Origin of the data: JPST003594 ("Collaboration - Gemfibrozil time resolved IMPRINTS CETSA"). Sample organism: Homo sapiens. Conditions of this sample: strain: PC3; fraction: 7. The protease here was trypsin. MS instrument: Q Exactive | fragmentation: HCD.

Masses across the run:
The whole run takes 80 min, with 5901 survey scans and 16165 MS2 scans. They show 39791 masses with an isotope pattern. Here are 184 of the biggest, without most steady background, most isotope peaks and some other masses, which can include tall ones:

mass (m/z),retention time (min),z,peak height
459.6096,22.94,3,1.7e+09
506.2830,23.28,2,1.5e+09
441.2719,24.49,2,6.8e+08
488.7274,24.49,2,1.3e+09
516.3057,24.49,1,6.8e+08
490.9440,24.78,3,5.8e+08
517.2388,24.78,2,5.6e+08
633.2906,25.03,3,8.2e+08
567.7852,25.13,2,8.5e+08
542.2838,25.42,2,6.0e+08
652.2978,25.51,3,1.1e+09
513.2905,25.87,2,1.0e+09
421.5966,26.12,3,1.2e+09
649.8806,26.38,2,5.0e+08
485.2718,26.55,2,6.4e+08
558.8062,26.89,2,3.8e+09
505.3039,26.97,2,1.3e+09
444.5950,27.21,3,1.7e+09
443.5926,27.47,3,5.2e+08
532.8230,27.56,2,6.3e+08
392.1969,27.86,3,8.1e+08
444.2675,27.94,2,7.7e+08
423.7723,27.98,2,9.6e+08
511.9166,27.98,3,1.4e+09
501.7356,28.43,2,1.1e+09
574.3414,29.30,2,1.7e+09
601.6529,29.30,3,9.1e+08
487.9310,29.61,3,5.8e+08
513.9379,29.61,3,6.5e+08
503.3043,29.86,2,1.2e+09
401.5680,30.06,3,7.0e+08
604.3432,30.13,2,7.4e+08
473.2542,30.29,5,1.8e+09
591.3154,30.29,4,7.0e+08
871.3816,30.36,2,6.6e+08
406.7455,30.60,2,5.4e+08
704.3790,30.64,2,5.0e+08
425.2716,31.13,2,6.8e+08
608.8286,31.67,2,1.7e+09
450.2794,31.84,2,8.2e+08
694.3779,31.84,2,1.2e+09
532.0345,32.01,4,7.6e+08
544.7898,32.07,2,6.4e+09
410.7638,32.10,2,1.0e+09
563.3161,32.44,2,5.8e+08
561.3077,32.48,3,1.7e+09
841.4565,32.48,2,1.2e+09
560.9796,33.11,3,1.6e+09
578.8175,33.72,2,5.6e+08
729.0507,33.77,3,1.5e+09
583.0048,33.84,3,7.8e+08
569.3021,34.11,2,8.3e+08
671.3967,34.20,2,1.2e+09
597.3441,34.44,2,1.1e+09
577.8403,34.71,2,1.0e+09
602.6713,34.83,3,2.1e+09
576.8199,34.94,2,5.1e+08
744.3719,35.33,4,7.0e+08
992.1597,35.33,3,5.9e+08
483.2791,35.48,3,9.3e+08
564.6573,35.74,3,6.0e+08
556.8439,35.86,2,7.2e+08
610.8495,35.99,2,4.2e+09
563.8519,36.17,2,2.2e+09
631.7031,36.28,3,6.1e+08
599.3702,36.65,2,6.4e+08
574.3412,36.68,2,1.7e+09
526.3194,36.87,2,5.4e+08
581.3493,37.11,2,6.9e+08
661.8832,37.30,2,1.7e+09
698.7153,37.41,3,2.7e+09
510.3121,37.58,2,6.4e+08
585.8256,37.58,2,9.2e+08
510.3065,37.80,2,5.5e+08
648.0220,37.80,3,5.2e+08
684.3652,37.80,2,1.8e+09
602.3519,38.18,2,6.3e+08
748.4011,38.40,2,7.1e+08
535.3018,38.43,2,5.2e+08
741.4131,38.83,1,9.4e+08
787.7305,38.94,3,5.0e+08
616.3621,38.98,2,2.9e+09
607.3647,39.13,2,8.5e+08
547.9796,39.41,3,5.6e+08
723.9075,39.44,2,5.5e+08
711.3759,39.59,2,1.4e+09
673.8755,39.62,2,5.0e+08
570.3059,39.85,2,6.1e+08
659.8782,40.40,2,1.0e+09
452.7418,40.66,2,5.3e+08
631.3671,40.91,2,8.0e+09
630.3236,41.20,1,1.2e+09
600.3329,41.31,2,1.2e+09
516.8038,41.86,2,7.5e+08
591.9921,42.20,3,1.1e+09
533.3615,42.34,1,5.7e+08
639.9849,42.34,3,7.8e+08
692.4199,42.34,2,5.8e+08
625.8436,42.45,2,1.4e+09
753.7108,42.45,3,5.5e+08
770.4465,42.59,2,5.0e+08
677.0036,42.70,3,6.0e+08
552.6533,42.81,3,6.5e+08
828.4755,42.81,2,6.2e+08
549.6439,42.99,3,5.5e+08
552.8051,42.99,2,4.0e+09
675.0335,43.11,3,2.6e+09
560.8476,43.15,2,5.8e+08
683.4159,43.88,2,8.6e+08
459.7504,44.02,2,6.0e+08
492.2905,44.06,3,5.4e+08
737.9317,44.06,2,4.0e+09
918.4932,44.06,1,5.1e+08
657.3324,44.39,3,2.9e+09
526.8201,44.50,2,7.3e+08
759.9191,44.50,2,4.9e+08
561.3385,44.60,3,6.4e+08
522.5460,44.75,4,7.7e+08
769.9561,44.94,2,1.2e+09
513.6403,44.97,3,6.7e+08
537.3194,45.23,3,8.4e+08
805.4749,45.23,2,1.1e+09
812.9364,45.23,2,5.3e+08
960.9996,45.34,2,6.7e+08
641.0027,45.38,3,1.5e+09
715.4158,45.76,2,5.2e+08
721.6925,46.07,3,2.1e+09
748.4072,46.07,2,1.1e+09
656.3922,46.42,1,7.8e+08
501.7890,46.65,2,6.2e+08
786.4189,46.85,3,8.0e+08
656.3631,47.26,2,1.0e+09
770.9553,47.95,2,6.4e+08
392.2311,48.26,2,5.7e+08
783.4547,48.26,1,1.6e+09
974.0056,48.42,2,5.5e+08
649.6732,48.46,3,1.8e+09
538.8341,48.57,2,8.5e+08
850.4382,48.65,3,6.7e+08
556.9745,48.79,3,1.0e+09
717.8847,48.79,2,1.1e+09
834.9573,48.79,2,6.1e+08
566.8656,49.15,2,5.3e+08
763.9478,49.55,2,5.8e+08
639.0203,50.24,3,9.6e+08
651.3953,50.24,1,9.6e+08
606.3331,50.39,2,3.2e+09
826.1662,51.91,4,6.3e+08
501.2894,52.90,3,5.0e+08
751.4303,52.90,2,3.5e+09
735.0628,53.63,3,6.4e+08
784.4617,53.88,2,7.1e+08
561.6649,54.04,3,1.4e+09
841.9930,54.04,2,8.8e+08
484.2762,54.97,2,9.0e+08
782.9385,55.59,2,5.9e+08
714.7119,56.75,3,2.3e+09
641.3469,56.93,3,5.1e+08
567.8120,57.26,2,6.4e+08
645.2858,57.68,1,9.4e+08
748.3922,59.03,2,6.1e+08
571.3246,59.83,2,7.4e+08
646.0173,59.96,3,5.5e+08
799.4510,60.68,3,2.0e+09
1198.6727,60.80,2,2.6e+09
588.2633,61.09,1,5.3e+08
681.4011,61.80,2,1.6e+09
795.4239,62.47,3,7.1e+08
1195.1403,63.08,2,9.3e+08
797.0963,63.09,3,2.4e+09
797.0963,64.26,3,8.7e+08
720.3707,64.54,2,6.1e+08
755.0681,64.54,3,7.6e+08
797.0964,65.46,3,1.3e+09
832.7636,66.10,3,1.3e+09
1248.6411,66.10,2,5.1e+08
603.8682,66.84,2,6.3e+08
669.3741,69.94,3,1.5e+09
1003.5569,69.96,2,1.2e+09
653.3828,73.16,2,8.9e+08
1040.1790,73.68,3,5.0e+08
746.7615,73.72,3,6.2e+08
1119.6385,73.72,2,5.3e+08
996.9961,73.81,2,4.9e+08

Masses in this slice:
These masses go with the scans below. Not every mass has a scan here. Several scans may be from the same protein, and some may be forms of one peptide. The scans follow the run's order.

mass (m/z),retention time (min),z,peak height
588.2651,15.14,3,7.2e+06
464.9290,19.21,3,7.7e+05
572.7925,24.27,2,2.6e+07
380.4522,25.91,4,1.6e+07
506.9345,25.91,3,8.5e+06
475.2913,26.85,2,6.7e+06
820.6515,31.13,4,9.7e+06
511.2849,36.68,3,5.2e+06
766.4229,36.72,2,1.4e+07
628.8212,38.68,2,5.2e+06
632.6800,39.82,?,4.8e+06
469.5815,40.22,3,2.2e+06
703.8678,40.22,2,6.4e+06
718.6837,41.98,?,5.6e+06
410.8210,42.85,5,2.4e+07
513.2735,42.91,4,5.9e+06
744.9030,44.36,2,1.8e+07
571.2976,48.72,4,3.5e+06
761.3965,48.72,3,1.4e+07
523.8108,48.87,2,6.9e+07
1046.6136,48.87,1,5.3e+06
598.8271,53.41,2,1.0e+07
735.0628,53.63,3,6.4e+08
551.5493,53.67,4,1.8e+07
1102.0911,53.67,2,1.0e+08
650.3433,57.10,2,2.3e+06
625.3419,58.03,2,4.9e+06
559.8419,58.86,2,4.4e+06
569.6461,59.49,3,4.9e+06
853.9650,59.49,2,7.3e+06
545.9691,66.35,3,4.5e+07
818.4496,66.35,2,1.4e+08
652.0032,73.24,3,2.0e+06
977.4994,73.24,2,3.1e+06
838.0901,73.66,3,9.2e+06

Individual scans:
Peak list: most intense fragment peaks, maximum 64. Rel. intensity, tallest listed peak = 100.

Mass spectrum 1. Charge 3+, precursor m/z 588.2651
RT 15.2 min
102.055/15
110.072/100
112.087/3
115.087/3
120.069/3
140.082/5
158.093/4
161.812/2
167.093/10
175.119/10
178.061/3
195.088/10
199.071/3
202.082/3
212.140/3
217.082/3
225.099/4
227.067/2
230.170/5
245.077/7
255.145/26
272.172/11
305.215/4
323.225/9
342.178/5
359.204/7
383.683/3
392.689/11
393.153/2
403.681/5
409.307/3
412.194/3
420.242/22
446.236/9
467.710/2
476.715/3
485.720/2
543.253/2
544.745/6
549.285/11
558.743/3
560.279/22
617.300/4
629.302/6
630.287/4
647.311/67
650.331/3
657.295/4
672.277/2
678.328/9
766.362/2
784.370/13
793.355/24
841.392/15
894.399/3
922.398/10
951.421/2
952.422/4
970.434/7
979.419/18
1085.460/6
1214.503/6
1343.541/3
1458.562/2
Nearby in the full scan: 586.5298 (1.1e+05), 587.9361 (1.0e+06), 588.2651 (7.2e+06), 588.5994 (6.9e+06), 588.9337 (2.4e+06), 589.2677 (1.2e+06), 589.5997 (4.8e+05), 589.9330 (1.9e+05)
Assigned peaks: 110.072 = imm(H), 647.311 = y6, 255.145 = y2-NH3, 793.355 = b4, 420.242 = b1, 560.279 = y5, 979.419 = b6, 102.055 = imm(E), 841.392 = y8, 784.370 = y7, 272.172 = y2, 549.285 = b2, 392.689 = y7++, 175.119 = y1, 922.398 = b5, 167.093 = GH-CO internal, 195.088 = GH internal, 678.328 = b3, 446.236 = y4, 245.077 = ED internal, 970.434 = y9, 359.204 = y3, 1214.503 = y11, 1085.460 = y10, 629.302 = y6-H2O, 342.178 = y3-NH3, 158.093 = y1-NH3, 952.422 = y9-H2O, 630.287 = y6-NH3, 225.099 = HS internal, 305.215 = intact tag, 202.082 = SN internal, 412.194 = y8-H2O++, 558.743 = b7++, 476.715 = y9-H2O++, 650.331 = a3, 383.683 = y7-H2O++, 217.082 = ED-CO internal, 1343.541 = y12, 894.399 = a5, 112.087 = imm(R-NH3), 951.421 = a6, 485.720 = y9++, 227.067 = ED-H2O internal, 543.253 = y5-NH3, 672.277 = y12++, 766.362 = y7-H2O
Possible peptides:
1) [TMTpro]-N[Deamidated]EEDEGHSNSSPR (0.99)
Protein: Heterogeneous nuclear ribonucleoprotein D0 (HNRNPD, Q14103)

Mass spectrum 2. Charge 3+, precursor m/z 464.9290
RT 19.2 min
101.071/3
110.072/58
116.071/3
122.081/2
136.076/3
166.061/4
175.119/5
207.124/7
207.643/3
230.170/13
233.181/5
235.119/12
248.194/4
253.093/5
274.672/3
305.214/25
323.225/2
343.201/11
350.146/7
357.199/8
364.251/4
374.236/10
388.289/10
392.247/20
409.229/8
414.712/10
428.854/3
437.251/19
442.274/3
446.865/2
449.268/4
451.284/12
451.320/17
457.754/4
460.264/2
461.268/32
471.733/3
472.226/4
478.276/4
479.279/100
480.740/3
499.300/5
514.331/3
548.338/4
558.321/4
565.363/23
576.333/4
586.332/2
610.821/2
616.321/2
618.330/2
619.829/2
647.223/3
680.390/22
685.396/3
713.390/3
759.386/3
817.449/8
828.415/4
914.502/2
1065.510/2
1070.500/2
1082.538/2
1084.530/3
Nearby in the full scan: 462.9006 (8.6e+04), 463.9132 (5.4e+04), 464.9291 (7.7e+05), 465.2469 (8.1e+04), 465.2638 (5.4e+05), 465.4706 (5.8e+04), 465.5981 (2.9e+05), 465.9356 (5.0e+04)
Assigned peaks: 479.279 = b2, 110.072 = imm(H), 461.268 = b2-H2O, 305.214 = intact tag, 565.363 = y2, 680.390 = y3, 392.247 = b1, 451.320 = y1, 451.284 = a2, 235.119 = PH internal, 414.712 = b5++, 409.229 = y4++, 357.199 = b4++, 817.449 = y4, 207.124 = PH-CO internal, 350.146 = PHD internal, 253.093 = HD internal, 558.321 = b3-H2O, 828.415 = b5, 548.338 = a3, 457.754 = y5++, 364.251 = a1, 576.333 = b3, 685.396 = a4, 274.672 = y2-NH3++, 471.733 = b6++, 713.390 = b4, 914.502 = y5
Possible peptides:
1) [TMTpro]-SSPHDNK[TMTpro] (0.99)
Protein: Serine--tRNA ligase, cytoplasmic (SARS1, P49591)

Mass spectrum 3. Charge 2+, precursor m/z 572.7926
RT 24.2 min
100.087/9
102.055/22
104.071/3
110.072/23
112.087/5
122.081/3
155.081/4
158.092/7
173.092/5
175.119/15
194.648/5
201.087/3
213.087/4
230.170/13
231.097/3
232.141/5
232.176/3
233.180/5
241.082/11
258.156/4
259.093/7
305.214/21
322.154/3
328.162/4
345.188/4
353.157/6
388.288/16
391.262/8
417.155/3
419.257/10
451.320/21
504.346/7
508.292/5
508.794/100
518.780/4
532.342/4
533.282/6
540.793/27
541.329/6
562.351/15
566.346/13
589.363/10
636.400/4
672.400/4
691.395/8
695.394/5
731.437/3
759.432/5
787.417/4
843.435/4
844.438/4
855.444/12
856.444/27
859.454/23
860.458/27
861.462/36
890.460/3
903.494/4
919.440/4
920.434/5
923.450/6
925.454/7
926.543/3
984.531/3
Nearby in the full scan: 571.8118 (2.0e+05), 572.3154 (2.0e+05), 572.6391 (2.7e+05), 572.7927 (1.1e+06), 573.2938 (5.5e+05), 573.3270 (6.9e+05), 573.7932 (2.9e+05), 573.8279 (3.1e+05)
Assigned peaks: 540.793 = precursor-CH4SO++, 305.214 = intact tag, 175.119 = y1, 419.257 = b1, 589.363 = b3, 391.262 = a1, 504.346 = a2, 158.092 = y1-NH3, 112.087 = imm(R-NH3), 759.432 = b5-CH4SO, 672.400 = b4-CH4SO, 345.188 = y3-CH4SO, 258.156 = y2-CH4SO, 532.342 = b2, 322.154 = y2
Possible peptides:
1) [TMTpro]-NLGM[Oxidation]SM[Oxidation]R (0.90)
Protein: Zinc finger matrin-type protein 2 (ZMAT2, Q96NC0)

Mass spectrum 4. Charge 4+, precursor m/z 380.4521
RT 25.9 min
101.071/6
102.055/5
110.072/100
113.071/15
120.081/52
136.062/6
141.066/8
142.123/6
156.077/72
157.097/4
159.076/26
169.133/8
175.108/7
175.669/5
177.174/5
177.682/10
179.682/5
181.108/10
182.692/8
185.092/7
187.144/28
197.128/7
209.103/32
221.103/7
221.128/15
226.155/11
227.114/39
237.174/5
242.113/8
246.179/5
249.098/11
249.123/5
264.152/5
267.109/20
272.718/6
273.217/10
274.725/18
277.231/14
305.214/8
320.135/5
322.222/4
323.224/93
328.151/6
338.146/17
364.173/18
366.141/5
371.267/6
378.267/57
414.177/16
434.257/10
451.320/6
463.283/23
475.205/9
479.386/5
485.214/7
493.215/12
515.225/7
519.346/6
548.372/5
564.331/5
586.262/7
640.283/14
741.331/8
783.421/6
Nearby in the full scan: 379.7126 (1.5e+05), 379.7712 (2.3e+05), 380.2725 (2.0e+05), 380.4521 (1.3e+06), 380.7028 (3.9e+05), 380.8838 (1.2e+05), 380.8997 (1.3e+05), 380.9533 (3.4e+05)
Assigned peaks: 110.072 = imm(H), 156.077 = y1, 378.267 = a1, 120.081 = imm(F), 227.114 = y2, 209.103 = y2-H2O, 159.076 = GT internal, 463.283 = b2, 267.109 = EH internal, 364.173 = y3, 338.146 = EHA internal, 414.177 = FEH internal, 221.128 = TF-CO internal, 640.283 = y5, 493.215 = y4, 249.098 = EH-H2O internal, 475.205 = y4-H2O, 305.214 = intact tag, 741.331 = y6, 141.066 = GT-H2O internal, 485.214 = FEHA internal, 515.225 = TFEH internal, 249.123 = TF internal, 102.055 = imm(E), 320.135 = EHA-H2O internal, 564.331 = b3
Possible peptides:
1) [TMTpro]-TGTITTFEHAH (0.99)
Protein: Elongation factor 2 (EEF2, P13639)

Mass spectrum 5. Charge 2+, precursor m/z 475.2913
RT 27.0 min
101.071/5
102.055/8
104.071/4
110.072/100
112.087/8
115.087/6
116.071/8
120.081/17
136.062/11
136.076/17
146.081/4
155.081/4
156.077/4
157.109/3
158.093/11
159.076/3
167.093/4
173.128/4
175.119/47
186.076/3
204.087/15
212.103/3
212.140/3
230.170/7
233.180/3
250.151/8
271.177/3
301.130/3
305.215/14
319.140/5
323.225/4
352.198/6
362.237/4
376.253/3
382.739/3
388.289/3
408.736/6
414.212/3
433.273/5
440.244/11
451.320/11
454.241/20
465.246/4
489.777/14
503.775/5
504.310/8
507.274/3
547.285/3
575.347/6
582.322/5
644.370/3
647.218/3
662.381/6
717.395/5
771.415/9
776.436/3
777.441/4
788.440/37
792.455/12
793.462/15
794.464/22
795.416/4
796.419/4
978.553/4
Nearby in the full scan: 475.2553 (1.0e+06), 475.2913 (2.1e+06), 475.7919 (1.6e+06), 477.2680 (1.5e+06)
Assigned peaks: 175.119 = y1, 305.215 = intact tag, 158.093 = y1-NH3, 504.310 = b3, 250.151 = y5-H2O++, 112.087 = imm(R-NH3), 575.347 = b4, 662.381 = b5, 433.273 = b2, 362.237 = b1, 271.177 = y2-NH3, 644.370 = b5-H2O, 157.109 = y1-H2O
Possible peptides:
1) [TMTpro]-GAAASLR (0.80)
2) other (0.20)
Protein: Probable E3 ubiquitin-protein ligase IRF2BPL (IRF2BPL, Q9H1B7), if the peptide is right

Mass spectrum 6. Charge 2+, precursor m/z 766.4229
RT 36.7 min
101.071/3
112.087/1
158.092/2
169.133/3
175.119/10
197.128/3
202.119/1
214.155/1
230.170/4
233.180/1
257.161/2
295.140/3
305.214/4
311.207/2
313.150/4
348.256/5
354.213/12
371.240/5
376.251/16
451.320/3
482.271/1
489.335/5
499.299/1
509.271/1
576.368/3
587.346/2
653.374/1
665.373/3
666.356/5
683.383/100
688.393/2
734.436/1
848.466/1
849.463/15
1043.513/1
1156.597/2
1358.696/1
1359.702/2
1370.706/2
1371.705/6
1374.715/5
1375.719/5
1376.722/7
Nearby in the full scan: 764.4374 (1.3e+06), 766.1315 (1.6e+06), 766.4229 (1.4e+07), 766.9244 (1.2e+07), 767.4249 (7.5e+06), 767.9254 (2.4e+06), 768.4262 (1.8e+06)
Assigned peaks: 683.383 = y6, 376.251 = b1, 849.463 = b6, 354.213 = y3-NH3, 175.119 = y1, 371.240 = y3, 348.256 = a1, 666.356 = y6-NH3, 489.335 = b2, 313.150 = PSQ internal, 305.214 = intact tag, 295.140 = PSQ-H2O internal, 665.373 = y6-H2O, 197.128 = PV internal, 169.133 = PV-CO internal, 101.071 = imm(Q), 576.368 = b3, 1156.597 = y11, 158.092 = y1-NH3, 257.161 = y2-NH3, 1043.513 = y10, 112.087 = imm(R-NH3), 734.436 = b5, 482.271 = y4-NH3, 509.271 = PSQPV internal, 499.299 = y4
Possible peptides:
1) [TMTpro]-ALSTGDPSQPVR (0.99)
Protein: Inosine triphosphate pyrophosphatase (ITPA, Q9BY32)

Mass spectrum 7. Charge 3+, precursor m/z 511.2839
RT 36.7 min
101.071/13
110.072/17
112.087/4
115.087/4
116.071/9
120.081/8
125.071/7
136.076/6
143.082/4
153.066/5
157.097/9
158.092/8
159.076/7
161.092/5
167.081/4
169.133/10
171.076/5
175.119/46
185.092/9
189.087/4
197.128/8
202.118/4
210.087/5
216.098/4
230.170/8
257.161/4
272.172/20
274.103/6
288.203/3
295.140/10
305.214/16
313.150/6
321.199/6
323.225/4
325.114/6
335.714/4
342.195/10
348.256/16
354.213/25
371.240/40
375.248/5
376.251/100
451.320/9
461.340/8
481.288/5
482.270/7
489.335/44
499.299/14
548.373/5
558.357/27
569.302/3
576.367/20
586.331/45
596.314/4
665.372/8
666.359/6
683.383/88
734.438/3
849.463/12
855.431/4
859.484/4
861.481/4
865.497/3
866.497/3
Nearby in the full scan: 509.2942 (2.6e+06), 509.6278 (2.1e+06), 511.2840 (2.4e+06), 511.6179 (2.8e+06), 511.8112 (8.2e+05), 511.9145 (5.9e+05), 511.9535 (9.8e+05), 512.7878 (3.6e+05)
The same neutral mass as scan 6, in a different charge state and at about the same time. The peaks in common include scan 6's b2, b3, b5, b6, y1, y3, y4 and y6.
Assigned peaks: 376.251 = b1, 683.383 = y6, 175.119 = y1, 586.331 = y5, 489.335 = b2, 371.240 = y3, 558.357 = b3-H2O, 354.213 = y3-NH3, 576.367 = b3, 348.256 = a1, 305.214 = intact tag, 499.299 = y4, 101.071 = imm(Q), 849.463 = b6, 342.195 = y6++, 169.133 = PV-CO internal, 295.140 = PSQ-H2O internal, 185.092 = PS internal, 157.097 = PS-CO internal, 197.128 = PV internal, 158.092 = y1-NH3, 665.372 = y6-H2O, 461.340 = a2, 482.270 = y4-NH3, 159.076 = TG internal, 666.359 = y6-NH3, 313.150 = PSQ internal, 274.103 = TGD internal, 481.288 = y4-H2O, 171.076 = ST-H2O internal, 548.373 = a3, 161.092 = ST-CO internal, 167.081 = PS-H2O internal, 257.161 = y2-NH3, 189.087 = ST internal, 216.098 = SQ internal, 855.431 = y8, 112.087 = imm(R-NH3), 734.438 = b5, 569.302 = y5-NH3
Possible peptides:
1) [TMTpro]-ALSTGDPSQPVR (0.99)
Protein: Inosine triphosphate pyrophosphatase (ITPA, Q9BY32)

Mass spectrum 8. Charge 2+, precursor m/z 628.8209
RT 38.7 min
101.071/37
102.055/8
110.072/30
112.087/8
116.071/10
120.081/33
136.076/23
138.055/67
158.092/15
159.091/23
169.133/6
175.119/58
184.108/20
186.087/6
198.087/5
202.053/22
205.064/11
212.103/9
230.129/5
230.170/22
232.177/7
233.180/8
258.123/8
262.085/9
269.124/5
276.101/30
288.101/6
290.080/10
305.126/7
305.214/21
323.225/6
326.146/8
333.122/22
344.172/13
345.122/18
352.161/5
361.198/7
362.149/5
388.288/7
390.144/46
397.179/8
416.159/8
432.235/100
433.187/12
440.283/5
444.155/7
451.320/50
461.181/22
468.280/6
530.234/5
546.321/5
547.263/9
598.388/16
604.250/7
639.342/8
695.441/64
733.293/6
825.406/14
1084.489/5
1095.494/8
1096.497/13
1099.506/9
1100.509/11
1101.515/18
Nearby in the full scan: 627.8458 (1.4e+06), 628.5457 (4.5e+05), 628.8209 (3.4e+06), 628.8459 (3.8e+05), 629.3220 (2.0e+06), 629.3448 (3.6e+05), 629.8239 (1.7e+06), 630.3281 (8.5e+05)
Assigned peaks: 432.235 = y3, 175.119 = y1, 159.091 = imm(W), 136.076 = imm(Y), 305.214 = intact tag, 158.092 = y1-NH3, 825.406 = b5, 344.172 = y2-NH3, 547.263 = y4, 639.342 = b3, 112.087 = imm(R-NH3), 361.198 = y2, 468.280 = b1, 530.234 = y4-NH3, 440.283 = a1
Possible peptides:
1) [TMTpro]-YGNAN[Deamidated]AWR (0.99)
Protein: Serine/threonine-protein phosphatase 6 catalytic subunit (PPP6C, O00743)

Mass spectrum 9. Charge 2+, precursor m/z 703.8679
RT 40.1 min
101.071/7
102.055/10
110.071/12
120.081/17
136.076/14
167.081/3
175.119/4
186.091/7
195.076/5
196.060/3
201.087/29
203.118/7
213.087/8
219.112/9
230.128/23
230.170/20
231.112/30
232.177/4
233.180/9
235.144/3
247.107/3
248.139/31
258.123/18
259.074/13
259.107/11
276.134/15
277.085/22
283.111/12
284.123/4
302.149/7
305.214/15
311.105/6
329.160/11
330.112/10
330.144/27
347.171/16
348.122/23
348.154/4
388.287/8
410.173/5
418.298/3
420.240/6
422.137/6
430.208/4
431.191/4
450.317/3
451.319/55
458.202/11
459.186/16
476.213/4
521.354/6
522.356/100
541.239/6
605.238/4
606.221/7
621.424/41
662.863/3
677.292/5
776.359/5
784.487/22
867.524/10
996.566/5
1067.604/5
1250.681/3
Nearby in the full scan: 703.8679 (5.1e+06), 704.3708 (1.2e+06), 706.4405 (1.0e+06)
Assigned peaks: 522.356 = y2, 451.319 = y1, 621.424 = y3, 248.139 = a2, 201.087 = AE internal, 330.144 = b3-NH3, 348.122 = AEM[Oxidation] internal, 784.487 = y4, 277.085 = EM[Oxidation] internal, 258.123 = b2-H2O, 120.081 = imm(F), 459.186 = b4-NH3, 347.171 = b3, 276.134 = b2, 305.214 = intact tag, 136.076 = imm(Y), 259.074 = EM[Oxidation]-H2O internal, 283.111 = M[Oxidation]Y-CO internal, 259.107 = b2-NH3, 458.202 = b4-H2O, 329.160 = b3-H2O, 102.055 = imm(E), 330.112 = AEM[Oxidation]-H2O internal, 867.524 = y5-CH4SO, 219.112 = FA internal, 101.071 = a1, 606.221 = b5-NH3, 311.105 = M[Oxidation]Y internal, 410.173 = M[Oxidation]YV internal, 996.566 = y6-CH4SO, 1067.604 = y7-CH4SO, 348.154 = FAE internal, 605.238 = b5-H2O, 476.213 = b4
Possible peptides:
1) QFAEM[Oxidation]YVAK[TMTpro] (0.99)
Protein: Elongation factor 2 (EEF2, P13639)

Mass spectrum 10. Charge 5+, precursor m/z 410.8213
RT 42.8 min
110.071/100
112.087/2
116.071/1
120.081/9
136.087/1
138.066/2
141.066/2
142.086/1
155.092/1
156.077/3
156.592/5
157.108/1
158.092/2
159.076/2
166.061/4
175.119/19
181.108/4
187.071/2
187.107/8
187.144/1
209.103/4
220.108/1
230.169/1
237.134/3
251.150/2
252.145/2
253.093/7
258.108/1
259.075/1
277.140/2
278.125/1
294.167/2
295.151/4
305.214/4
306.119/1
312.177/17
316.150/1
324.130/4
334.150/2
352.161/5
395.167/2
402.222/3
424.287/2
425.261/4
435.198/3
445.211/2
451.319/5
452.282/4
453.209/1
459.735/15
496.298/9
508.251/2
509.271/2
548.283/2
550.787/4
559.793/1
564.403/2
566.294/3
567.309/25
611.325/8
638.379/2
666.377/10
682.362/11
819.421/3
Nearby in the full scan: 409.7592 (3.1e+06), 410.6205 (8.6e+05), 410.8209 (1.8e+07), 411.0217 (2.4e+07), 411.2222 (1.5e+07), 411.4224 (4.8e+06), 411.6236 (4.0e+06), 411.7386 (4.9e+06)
Assigned peaks: 110.071 = imm(H), 567.309 = b2, 175.119 = y1, 312.177 = y2, 459.735 = b5++, 682.362 = y6, 666.377 = b3, 496.298 = y4, 120.081 = imm(F), 611.325 = y5, 253.093 = HD internal, 156.592 = y2++, 352.161 = DVH internal, 452.282 = b1, 550.787 = b7-H2O++, 181.108 = HA-CO internal, 209.103 = HA internal, 324.130 = HAD internal, 305.214 = intact tag, 425.261 = y3, 295.151 = y2-NH3, 237.134 = VH internal, 402.222 = b4++, 819.421 = y7, 395.167 = HADA internal, 294.167 = y2-H2O, 158.092 = y1-NH3, 251.150 = LH internal, 187.071 = AD internal, 159.076 = AD-CO internal, 638.379 = a3, 509.271 = b6++, 112.087 = imm(R-NH3), 424.287 = a1, 559.793 = b7++, 453.209 = HDVT internal, 157.108 = y1-H2O, 258.108 = ADA internal, 316.150 = DVT internal
Possible peptides:
1) [TMTpro]-FDVHDVTLHADAIHR (0.99)
Protein: Elongation factor 2 (EEF2, P13639)

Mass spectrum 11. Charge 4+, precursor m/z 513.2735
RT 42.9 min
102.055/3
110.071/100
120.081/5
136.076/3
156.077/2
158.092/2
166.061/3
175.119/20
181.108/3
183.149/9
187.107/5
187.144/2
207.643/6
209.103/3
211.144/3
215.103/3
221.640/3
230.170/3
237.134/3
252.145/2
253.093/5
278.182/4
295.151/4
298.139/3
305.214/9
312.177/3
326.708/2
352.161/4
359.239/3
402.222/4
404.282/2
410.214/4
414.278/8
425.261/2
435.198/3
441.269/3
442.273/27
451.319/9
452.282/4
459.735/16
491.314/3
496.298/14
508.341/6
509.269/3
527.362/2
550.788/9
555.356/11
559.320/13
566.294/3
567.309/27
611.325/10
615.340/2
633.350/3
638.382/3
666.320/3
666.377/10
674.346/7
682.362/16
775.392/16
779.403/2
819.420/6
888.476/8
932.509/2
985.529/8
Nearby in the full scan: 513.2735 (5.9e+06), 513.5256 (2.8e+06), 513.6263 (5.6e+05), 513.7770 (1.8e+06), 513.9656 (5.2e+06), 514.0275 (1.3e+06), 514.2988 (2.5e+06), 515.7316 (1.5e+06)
The same neutral mass as scan 10, in a different charge state and at about the same time. Shared peaks include scan 10's b6++, y1, y2, y3, y4, y5, y6 and y7.
Assigned peaks: 110.071 = imm(H), 567.309 = b2, 175.119 = y1, 459.735 = b5++, 682.362 = y6, 496.298 = y4, 611.325 = y5, 666.377 = b3, 550.788 = b7-H2O++, 305.214 = intact tag, 819.420 = y7, 253.093 = HD internal, 120.081 = imm(F), 187.107 = DV-CO internal, 352.161 = DVH internal, 452.282 = b1, 295.151 = y2-NH3, 410.214 = y7++, 402.222 = b4++, 312.177 = y2, 215.103 = DV internal, 509.269 = b6++, 209.103 = HA internal, 181.108 = HA-CO internal, 237.134 = VH internal, 638.382 = a3, 932.509 = y8, 425.261 = y3, 158.092 = y1-NH3
Possible peptides:
1) [TMTpro]-FDVHDVTLHADAIHR (0.99)
Protein: Elongation factor 2 (EEF2, P13639)

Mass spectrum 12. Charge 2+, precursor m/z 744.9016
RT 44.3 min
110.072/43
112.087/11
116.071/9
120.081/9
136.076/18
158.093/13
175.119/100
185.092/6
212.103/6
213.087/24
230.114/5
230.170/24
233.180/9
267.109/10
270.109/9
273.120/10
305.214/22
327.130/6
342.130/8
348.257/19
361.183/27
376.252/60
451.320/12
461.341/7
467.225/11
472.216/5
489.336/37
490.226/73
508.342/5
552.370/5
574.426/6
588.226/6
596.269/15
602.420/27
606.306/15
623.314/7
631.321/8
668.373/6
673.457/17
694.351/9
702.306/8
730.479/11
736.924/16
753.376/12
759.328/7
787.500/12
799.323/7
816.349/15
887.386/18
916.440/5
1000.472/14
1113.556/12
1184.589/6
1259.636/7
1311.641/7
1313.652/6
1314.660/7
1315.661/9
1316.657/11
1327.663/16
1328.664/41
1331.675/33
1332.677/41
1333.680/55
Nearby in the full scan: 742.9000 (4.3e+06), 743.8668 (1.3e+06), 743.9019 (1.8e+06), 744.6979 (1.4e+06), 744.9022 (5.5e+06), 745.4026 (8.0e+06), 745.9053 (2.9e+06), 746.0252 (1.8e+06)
Assigned peaks: 175.119 = y1, 490.226 = y4, 376.252 = b1, 489.336 = b2, 361.183 = y3, 602.420 = b3, 213.087 = PD internal, 305.214 = intact tag, 348.257 = a1, 887.386 = y9, 673.457 = b4, 816.349 = y8, 1000.472 = y10, 158.093 = y1-NH3, 787.500 = b6, 1113.556 = y11, 112.087 = imm(R-NH3), 730.479 = b5, 273.120 = y2-NH3, 270.109 = GPD internal, 342.130 = PDE internal, 702.306 = y6, 799.323 = y8-NH3, 759.328 = y7, 461.341 = a2, 212.103 = GGP internal, 327.130 = GGPD internal, 185.092 = PD-CO internal, 574.426 = a3, 588.226 = y5-NH3, 472.216 = y4-H2O
Possible peptides:
1) [TMTpro]-ALLAGGPDEADR (0.99)
Protein: Lysosomal dipeptide transporter MFSD1 (MFSD1, Q9H3U5)

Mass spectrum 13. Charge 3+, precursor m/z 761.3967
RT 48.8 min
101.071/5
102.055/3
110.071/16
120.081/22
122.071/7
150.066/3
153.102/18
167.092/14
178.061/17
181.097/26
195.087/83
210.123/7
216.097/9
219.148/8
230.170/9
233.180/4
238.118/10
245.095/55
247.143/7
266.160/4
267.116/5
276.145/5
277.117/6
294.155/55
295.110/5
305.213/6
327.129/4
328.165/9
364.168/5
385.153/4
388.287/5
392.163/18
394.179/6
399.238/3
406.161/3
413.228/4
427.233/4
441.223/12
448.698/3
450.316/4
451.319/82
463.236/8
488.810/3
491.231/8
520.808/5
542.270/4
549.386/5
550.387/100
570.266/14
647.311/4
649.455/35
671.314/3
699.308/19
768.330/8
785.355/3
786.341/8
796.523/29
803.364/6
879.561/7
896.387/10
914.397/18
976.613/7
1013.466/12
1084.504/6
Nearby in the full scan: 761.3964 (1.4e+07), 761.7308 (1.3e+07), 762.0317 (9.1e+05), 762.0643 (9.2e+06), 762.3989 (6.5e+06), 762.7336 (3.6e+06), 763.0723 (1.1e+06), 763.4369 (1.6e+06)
Assigned peaks: 550.387 = y2, 195.087 = b2, 451.319 = y1, 294.155 = b3, 245.095 = PM[Oxidation] internal, 649.455 = y3, 796.523 = y4, 120.081 = imm(F), 699.308 = b6, 392.163 = PM[Oxidation]F internal, 914.397 = b8, 110.071 = imm(H), 570.266 = b5, 167.092 = a2, 441.223 = b4, 1013.466 = b9, 896.387 = b8-H2O, 216.097 = SQ internal, 768.330 = b7-H2O, 219.148 = VF-CO internal, 786.341 = b7, 491.231 = PM[Oxidation]FV internal, 976.613 = y6-CH4SO, 879.561 = y5-CH4SO, 247.143 = VF internal, 1084.504 = b10, 277.117 = FE internal, 305.213 = intact tag, 394.179 = M[Oxidation]FV internal, 101.071 = imm(Q), 276.145 = b3-H2O, 267.116 = M[Oxidation]F-CO internal, 295.110 = M[Oxidation]F internal, 520.808 = y6++, 266.160 = a3, 542.270 = a5, 413.228 = a4, 488.810 = y6-CH4SO++, 671.314 = a6, 406.161 = FEE internal, 448.698 = b8-H2O++, 102.055 = imm(E)
Possible peptides:
1) GHVFEESQVAGTPM[Oxidation]FVVK[TMTpro] (0.98)
Protein: Elongation factor 2 (EEF2, P13639)

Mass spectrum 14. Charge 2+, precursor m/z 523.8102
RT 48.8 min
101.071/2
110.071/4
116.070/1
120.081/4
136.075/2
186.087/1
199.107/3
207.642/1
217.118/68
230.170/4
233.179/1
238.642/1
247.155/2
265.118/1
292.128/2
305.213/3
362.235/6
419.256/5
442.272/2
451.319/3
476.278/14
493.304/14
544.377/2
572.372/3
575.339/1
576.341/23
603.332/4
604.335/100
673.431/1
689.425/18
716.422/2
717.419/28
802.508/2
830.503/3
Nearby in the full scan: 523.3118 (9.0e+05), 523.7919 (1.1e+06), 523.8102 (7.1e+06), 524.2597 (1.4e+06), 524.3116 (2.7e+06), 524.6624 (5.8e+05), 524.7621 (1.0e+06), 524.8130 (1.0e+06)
Assigned peaks: 604.335 = b4, 217.118 = y2, 717.419 = b5, 576.341 = a4, 689.425 = a5, 476.278 = b3, 362.235 = b1, 419.256 = b2, 305.213 = intact tag, 199.107 = y2-H2O, 830.503 = b6, 101.071 = imm(Q), 802.508 = a6, 186.087 = GQ internal
Possible peptides:
1) [TMTpro]-GGGQIIPT (0.99)
Protein: Elongation factor 2 (EEF2, P13639) (or a close relative)

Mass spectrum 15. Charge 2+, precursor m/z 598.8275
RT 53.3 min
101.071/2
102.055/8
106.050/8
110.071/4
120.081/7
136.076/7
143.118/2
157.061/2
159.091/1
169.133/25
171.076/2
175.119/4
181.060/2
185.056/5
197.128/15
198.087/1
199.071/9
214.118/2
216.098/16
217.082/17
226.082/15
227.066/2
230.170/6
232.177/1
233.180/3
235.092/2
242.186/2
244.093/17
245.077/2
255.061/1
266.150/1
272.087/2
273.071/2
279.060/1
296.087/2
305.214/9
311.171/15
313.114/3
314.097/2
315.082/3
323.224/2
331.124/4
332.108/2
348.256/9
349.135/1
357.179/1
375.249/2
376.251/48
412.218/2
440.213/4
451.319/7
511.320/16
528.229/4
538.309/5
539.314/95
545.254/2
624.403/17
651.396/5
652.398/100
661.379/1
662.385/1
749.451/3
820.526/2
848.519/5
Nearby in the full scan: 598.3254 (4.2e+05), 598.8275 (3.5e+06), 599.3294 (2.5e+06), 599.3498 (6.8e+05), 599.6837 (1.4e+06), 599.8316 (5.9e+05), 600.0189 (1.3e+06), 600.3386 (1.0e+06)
Assigned peaks: 652.398 = b3, 539.314 = b2, 376.251 = b1, 169.133 = PV-CO internal, 217.082 = y2-H2O, 244.093 = NE internal, 624.403 = a3, 511.320 = a2, 216.098 = NE-CO internal, 226.082 = NE-H2O internal, 197.128 = PV internal, 311.171 = PVN internal, 348.256 = a1, 305.214 = intact tag, 106.050 = y1, 102.055 = imm(E), 136.076 = imm(Y), 848.519 = b5, 528.229 = y5-NH3, 440.213 = PVNE internal, 331.124 = y3-H2O, 749.451 = b4, 820.526 = a5, 332.108 = y3-NH3, 214.118 = VN internal, 235.092 = y2, 545.254 = y5, 349.135 = y3
Possible peptides:
1) [TMTpro]-AYLPVNES (0.99)
Protein: Elongation factor 2 (EEF2, P13639)

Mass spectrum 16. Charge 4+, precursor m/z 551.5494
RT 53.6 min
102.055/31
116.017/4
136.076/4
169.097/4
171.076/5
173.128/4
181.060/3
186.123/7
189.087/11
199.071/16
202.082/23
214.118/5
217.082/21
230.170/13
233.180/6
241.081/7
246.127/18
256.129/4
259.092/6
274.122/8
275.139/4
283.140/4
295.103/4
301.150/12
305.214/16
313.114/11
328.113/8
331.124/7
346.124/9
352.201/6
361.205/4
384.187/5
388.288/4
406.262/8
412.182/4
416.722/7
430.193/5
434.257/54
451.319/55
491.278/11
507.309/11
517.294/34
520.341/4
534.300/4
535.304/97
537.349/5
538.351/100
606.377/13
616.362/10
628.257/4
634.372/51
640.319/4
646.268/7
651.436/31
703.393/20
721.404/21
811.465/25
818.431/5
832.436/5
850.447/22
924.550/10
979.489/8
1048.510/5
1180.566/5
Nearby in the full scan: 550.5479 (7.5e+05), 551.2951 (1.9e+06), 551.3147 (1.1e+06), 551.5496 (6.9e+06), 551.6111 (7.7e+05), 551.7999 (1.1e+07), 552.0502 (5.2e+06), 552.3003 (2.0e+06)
Assigned peaks: 538.351 = y2, 535.304 = b2, 451.319 = y1, 434.257 = b1, 634.372 = b3, 517.294 = b2-H2O, 102.055 = imm(E), 651.436 = y3, 811.465 = y4, 202.082 = SN internal, 850.447 = b5, 217.082 = SE internal, 721.404 = b4, 703.393 = b4-H2O, 246.127 = LC[Carbamidomethyl]-CO internal, 305.214 = intact tag, 199.071 = SE-H2O internal, 606.377 = a3, 301.150 = SNV internal, 313.114 = ESN-H2O internal, 189.087 = SE-CO internal, 507.309 = a2, 924.550 = y5, 616.362 = b3-H2O, 346.124 = SEE internal, 274.122 = LC[Carbamidomethyl] internal, 979.489 = b6, 328.113 = SEE-H2O internal, 406.262 = a1, 186.123 = NV-CO internal, 331.124 = ESN internal, 241.081 = EE-H2O internal, 259.092 = EE internal, 1180.566 = b8, 832.436 = b5-H2O, 214.118 = NV internal, 1048.510 = b7-H2O, 430.193 = ESNV internal, 283.140 = SNV-H2O internal, 520.341 = y2-H2O
Possible peptides:
1) [TMTpro]-ETVSEESNVLC[Carbamidomethyl]LSK[TMTpro] (0.99)
Protein: Elongation factor 2 (EEF2, P13639)

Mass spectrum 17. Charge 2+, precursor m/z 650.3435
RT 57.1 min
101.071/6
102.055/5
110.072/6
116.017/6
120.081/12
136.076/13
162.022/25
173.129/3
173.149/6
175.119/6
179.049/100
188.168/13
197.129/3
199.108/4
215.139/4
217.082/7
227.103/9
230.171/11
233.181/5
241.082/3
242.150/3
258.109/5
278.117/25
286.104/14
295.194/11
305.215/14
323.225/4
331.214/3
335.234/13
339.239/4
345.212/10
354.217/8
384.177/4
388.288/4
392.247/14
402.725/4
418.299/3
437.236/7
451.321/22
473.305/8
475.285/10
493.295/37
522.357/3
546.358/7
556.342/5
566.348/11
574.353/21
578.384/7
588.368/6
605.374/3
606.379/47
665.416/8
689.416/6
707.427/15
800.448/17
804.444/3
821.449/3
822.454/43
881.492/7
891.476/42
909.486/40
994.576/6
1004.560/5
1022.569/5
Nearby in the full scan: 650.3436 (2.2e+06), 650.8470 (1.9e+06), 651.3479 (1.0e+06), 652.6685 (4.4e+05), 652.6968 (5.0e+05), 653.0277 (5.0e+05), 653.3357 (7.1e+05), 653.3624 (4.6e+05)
Assigned peaks: 179.049 = y1, 606.379 = b3, 822.454 = b5, 891.476 = b6-H2O, 909.486 = b6, 493.295 = b2, 278.117 = y2, 707.427 = b4, 305.215 = intact tag, 392.247 = b1, 475.285 = b2-H2O, 881.492 = a6, 578.384 = a3, 217.082 = TD internal, 689.416 = b4-H2O, 994.576 = a7, 588.368 = b3-H2O, 1022.569 = b7, 1004.560 = b7-H2O, 215.139 = TL internal, 197.129 = TL-H2O internal, 804.444 = b5-H2O
Possible peptides:
1) [TMTpro]-STLTDSLVC[Carbamidomethyl] (0.99)
Protein: Elongation factor 2 (EEF2, P13639)

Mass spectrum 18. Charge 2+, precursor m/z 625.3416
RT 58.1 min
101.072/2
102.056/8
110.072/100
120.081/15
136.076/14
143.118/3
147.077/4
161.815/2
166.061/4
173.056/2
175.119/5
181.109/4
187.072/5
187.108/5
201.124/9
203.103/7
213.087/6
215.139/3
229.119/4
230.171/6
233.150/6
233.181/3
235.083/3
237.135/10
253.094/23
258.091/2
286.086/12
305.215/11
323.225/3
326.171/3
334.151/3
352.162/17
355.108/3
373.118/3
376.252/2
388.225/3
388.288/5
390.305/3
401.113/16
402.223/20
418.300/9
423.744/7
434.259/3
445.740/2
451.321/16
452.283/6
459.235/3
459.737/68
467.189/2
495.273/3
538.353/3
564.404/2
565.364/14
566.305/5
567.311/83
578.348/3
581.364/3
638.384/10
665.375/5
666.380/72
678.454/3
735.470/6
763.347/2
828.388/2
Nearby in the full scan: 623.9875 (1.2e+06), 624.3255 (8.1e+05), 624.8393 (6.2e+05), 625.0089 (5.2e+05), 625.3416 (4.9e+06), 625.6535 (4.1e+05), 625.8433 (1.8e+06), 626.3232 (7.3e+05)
Against scan 11, this peptide measures about 800.40 Da lighter. Shared peaks include scan 11's b1, b2, b3, b4++ and b5++.
Assigned peaks: 110.072 = imm(H), 567.311 = b2, 666.380 = b3, 459.737 = b5++, 253.094 = HD internal, 402.223 = b4++, 352.162 = DVH internal, 120.081 = imm(F), 305.215 = intact tag, 237.135 = VH internal, 638.384 = a3, 201.124 = VT internal, 233.150 = y2, 452.283 = b1, 215.139 = y2-H2O, 467.189 = DVHD internal
Possible peptides:
1) [TMTpro]-FDVHDVTL (0.95)
Protein: Elongation factor 2 (EEF2, P13639)

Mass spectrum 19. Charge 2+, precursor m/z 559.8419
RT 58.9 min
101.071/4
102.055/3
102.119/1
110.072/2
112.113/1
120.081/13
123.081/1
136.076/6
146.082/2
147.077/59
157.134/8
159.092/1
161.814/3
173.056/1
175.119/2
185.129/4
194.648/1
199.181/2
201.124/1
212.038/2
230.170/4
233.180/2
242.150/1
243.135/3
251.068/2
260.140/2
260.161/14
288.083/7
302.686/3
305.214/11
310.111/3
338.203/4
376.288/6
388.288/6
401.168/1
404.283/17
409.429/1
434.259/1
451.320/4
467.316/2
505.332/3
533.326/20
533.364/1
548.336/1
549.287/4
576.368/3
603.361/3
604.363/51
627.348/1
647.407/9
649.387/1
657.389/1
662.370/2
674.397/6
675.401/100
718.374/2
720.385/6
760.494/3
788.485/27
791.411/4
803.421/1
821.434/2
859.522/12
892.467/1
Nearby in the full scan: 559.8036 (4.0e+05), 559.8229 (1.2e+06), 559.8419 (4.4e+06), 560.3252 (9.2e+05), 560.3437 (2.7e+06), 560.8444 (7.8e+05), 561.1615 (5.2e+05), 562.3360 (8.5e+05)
Assigned peaks: 675.401 = b4, 147.077 = y1, 604.363 = b3, 788.485 = b5, 533.326 = b2, 404.283 = b1, 260.161 = y2, 859.522 = b6, 305.214 = intact tag, 647.407 = a4, 157.134 = AI-CO internal, 376.288 = a1, 185.129 = AI internal, 101.071 = imm(Q), 760.494 = a5, 505.332 = a2, 576.368 = a3, 243.135 = y2-NH3, 102.055 = imm(E), 242.150 = y2-H2O, 657.389 = b4-H2O
Possible peptides:
1) [TMTpro]-VEAAIALQ (0.98)
Protein: Importin-7 (IPO7, O95373) (or a close relative)

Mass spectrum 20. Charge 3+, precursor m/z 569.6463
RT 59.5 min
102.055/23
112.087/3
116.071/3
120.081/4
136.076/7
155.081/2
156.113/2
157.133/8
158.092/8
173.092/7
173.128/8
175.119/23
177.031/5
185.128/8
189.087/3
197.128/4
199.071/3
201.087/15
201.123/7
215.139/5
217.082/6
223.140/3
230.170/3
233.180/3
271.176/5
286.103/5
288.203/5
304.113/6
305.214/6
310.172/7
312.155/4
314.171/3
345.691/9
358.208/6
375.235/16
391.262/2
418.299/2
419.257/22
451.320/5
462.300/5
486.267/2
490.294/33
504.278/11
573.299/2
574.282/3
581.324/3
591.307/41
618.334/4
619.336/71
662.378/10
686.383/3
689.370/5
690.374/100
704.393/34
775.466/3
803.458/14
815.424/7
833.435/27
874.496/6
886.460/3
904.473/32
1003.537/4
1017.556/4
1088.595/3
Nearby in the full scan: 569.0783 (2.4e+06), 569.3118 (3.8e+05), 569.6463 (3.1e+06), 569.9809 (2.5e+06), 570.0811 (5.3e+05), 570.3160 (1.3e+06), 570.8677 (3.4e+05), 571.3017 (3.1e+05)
Assigned peaks: 690.374 = b4, 619.336 = b3, 591.307 = y5, 704.393 = y6, 490.294 = b2, 904.473 = y8, 833.435 = y7, 175.119 = y1, 102.055 = imm(E), 419.257 = b1, 375.235 = y3, 201.087 = AE internal, 803.458 = b5, 504.278 = y4, 662.378 = a4, 158.092 = y1-NH3, 173.128 = LS-CO internal, 157.133 = AL-CO internal, 185.128 = AL internal, 815.424 = y7-H2O, 201.123 = LS internal, 173.092 = AE-CO internal, 874.496 = b6, 217.082 = SE internal, 305.214 = intact tag, 304.113 = SES internal, 358.208 = y3-NH3, 462.300 = a2, 271.176 = y2-NH3, 288.203 = y2, 286.103 = SES-H2O internal, 1017.556 = y9, 1003.537 = b7, 686.383 = y6-H2O, 775.466 = a5, 314.171 = EAL internal, 189.087 = SE-CO internal, 886.460 = y8-H2O, 574.282 = y5-NH3, 1088.595 = y10, 199.071 = SE-H2O internal, 112.087 = imm(R-NH3), 486.267 = y4-H2O, 391.262 = a1, 573.299 = y5-H2O
Possible peptides:
1) [TMTpro]-NAEALAELSESLR (0.99)
Protein: Probable E3 ubiquitin-protein ligase IRF2BPL (IRF2BPL, Q9H1B7)

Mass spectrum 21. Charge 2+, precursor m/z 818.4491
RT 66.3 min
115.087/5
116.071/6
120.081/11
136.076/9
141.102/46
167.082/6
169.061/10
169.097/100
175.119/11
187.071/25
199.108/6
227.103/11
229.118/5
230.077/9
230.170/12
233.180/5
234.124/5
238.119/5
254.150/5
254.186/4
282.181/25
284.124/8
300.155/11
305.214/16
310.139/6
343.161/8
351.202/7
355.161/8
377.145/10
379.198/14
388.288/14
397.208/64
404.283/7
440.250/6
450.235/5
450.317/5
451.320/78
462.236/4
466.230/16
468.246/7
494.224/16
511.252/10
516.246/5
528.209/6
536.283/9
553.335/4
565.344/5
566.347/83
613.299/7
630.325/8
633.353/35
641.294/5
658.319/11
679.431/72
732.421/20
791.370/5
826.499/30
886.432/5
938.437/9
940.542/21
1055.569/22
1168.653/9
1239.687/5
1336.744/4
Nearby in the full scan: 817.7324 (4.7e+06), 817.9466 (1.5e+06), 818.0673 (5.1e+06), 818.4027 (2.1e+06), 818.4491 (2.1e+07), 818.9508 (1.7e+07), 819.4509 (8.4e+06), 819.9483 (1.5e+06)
Assigned peaks: 169.097 = PA internal, 566.347 = y2, 451.320 = y1, 679.431 = y3, 397.208 = b4, 141.102 = PA-CO internal, 826.499 = y4, 282.181 = IPA internal, 187.071 = b2, 1055.569 = y6, 940.542 = y5, 305.214 = intact tag, 379.198 = b4-H2O, 300.155 = b3, 658.319 = PALDNF internal, 120.081 = imm(F), 511.252 = PALDN internal, 169.061 = b2-H2O, 377.145 = DNF internal, 1168.653 = y7, 230.077 = DN internal, 343.161 = LDN internal, 468.246 = b5, 440.250 = a5, 1239.687 = y8, 229.118 = LD internal, 450.235 = b5-H2O, 1336.744 = y9
Possible peptides:
1) EGIPALDNFLDK[TMTpro] (0.99)
Protein: Elongation factor 2 (EEF2, P13639)

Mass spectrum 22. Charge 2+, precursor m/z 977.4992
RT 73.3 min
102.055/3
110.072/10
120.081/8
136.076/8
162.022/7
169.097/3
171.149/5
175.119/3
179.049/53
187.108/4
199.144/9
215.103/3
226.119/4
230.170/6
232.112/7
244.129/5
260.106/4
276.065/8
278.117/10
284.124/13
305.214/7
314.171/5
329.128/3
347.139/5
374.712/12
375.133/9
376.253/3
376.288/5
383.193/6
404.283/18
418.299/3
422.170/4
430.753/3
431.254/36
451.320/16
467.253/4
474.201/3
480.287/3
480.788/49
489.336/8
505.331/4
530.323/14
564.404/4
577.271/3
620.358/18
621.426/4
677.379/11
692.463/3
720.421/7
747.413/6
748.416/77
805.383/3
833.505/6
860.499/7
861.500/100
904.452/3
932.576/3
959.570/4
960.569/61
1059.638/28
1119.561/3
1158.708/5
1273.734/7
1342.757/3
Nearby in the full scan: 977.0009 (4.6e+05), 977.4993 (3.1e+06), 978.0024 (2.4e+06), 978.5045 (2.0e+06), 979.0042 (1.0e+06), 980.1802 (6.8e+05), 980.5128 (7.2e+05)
Assigned peaks: 861.500 = b6, 748.416 = b5, 960.569 = b7, 179.049 = y1, 1059.638 = b8, 404.283 = b1, 620.358 = b3, 677.379 = b4, 278.117 = y2, 199.144 = VV internal, 375.133 = VDC[Carbamidomethyl] internal, 276.065 = DC[Carbamidomethyl] internal, 720.421 = a5, 1273.734 = b10, 305.214 = intact tag, 833.505 = a6, 1158.708 = b9, 244.129 = VSG internal, 171.149 = VV-CO internal, 314.171 = VVD internal, 376.288 = a1, 347.139 = C[Carbamidomethyl]VS internal, 505.331 = b2, 260.106 = y2-H2O, 226.119 = VSG-H2O internal, 187.108 = VS internal, 422.170 = y4, 932.576 = a7, 329.128 = C[Carbamidomethyl]VS-H2O internal, 474.201 = VVDC[Carbamidomethyl] internal, 215.103 = VD internal, 169.097 = VS-H2O internal
Possible peptides:
1) [TMTpro]-VTDGALVVVDC[Carbamidomethyl]VSGVC[Carbamidomethyl] (0.99)
Protein: Elongation factor 2 (EEF2, P13639)

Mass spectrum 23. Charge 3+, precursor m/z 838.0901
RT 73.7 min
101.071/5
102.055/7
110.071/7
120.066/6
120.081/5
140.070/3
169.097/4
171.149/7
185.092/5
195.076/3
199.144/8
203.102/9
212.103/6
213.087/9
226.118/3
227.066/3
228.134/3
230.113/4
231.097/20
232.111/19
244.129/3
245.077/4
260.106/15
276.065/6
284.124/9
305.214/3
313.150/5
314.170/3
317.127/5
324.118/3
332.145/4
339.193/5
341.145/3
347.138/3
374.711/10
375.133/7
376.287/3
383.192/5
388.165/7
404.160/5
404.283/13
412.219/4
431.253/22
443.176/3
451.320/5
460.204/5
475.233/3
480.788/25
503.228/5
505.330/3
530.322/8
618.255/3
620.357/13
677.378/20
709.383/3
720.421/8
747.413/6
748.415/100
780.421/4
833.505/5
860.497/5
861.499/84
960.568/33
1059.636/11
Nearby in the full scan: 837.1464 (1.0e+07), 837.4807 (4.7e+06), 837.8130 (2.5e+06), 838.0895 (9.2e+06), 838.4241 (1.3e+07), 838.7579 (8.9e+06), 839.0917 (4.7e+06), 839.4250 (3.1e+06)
Compared with scan 22, the neutral mass is about 558.26 Da heavier. Shared peaks include scan 22's b1, b2, b3, b4, b5, b6, b7 and b8.
Assigned peaks: 748.415 = b5, 861.499 = b6, 960.568 = b7, 231.097 = y2-H2O, 677.378 = b4, 232.111 = C[Carbamidomethyl]V-CO internal, 260.106 = C[Carbamidomethyl]V internal, 620.357 = b3, 404.283 = b1, 1059.636 = b8, 720.421 = a5, 199.144 = VV internal, 388.165 = C[Carbamidomethyl]VQ internal, 171.149 = VV-CO internal, 102.055 = y1-H2O, 375.133 = VDC[Carbamidomethyl] internal, 212.103 = QT-H2O internal, 120.066 = y1, 276.065 = DC[Carbamidomethyl] internal, 833.505 = a6, 404.160 = C[Carbamidomethyl]VSG internal, 101.071 = imm(Q), 317.127 = GVC[Carbamidomethyl] internal, 460.204 = y4-H2O, 332.145 = y3-H2O, 230.113 = QT internal, 226.118 = VSG-H2O internal, 228.134 = VQ internal, 505.330 = b2, 244.129 = VSG internal, 347.138 = C[Carbamidomethyl]VS internal, 314.170 = VVD internal, 376.287 = a1, 305.214 = intact tag
Possible peptides:
1) [TMTpro]-VTDGALVVVDC[Carbamidomethyl]VSGVC[Carbamidomethyl]VQTET (0.90)
Protein: Elongation factor 2 (EEF2, P13639)

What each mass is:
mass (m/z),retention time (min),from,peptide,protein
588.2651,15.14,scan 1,[TMTpro]-N[Deamidated]EEDEGHSNSSPR,HNRNPD
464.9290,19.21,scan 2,[TMTpro]-SSPHDNK[TMTpro],SARS1
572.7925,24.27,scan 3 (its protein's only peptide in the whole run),[TMTpro]-NLGM[Oxidation]SM[Oxidation]R,ZMAT2 (rests on one peptide)
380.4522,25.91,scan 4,[TMTpro]-TGTITTFEHAH,EEF2
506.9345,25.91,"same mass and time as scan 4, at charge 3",[TMTpro]-TGTITTFEHAH,EEF2
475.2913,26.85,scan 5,[TMTpro]-GAAASLR (uncertain),"IRF2BPL, if the peptide is right"
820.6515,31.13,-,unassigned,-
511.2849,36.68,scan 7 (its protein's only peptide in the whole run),[TMTpro]-ALSTGDPSQPVR,ITPA (rests on one peptide)
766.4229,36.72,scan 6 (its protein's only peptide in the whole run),[TMTpro]-ALSTGDPSQPVR,ITPA (rests on one peptide)
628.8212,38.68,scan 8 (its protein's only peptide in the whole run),[TMTpro]-YGNAN[Deamidated]AWR,PPP6C (rests on one peptide)
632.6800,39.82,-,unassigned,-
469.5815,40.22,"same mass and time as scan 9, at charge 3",QFAEM[Oxidation]YVAK[TMTpro],EEF2
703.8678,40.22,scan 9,QFAEM[Oxidation]YVAK[TMTpro],EEF2
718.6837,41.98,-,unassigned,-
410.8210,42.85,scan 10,[TMTpro]-FDVHDVTLHADAIHR,EEF2
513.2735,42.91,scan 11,[TMTpro]-FDVHDVTLHADAIHR,EEF2
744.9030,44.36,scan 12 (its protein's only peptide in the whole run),[TMTpro]-ALLAGGPDEADR,MFSD1 (rests on one peptide)
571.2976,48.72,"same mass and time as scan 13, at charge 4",GHVFEESQVAGTPM[Oxidation]FVVK[TMTpro],EEF2
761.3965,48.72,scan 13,GHVFEESQVAGTPM[Oxidation]FVVK[TMTpro],EEF2
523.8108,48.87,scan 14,[TMTpro]-GGGQIIPT,EEF2 (or a close relative)
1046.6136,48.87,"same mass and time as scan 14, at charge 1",[TMTpro]-GGGQIIPT,EEF2 (or a close relative)
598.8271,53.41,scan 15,[TMTpro]-AYLPVNES,EEF2
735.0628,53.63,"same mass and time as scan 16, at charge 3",[TMTpro]-ETVSEESNVLC[Carbamidomethyl]LSK[TMTpro],EEF2
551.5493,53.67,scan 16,[TMTpro]-ETVSEESNVLC[Carbamidomethyl]LSK[TMTpro],EEF2
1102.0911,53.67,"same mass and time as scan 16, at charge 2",[TMTpro]-ETVSEESNVLC[Carbamidomethyl]LSK[TMTpro],EEF2
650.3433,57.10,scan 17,[TMTpro]-STLTDSLVC[Carbamidomethyl],EEF2
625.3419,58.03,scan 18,[TMTpro]-FDVHDVTL,EEF2
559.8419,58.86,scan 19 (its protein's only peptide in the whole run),[TMTpro]-VEAAIALQ,IPO7 (or a close relative) (rests on one peptide)
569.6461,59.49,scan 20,[TMTpro]-NAEALAELSESLR,IRF2BPL
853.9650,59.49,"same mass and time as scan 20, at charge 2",[TMTpro]-NAEALAELSESLR,IRF2BPL
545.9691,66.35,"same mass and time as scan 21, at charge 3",EGIPALDNFLDK[TMTpro],EEF2
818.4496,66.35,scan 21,EGIPALDNFLDK[TMTpro],EEF2
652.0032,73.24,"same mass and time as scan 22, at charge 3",[TMTpro]-VTDGALVVVDC[Carbamidomethyl]VSGVC[Carbamidomethyl],EEF2
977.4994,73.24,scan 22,[TMTpro]-VTDGALVVVDC[Carbamidomethyl]VSGVC[Carbamidomethyl],EEF2
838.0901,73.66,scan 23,[TMTpro]-VTDGALVVVDC[Carbamidomethyl]VSGVC[Carbamidomethyl]VQTET,EEF2

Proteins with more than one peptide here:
- Scans 4, 9, 10, 11, 13, 14, 15, 16, 17, 18, 21, 22 and 23: 12 peptides of Elongation factor 2 (EEF2, P13639). These scans cover residues 33-41, 121-141, 227-235, 482-492, 581-594, 702-724, 768-793 and 846-857 of its 858 residues. 1 of the peptides could also come from a close relative.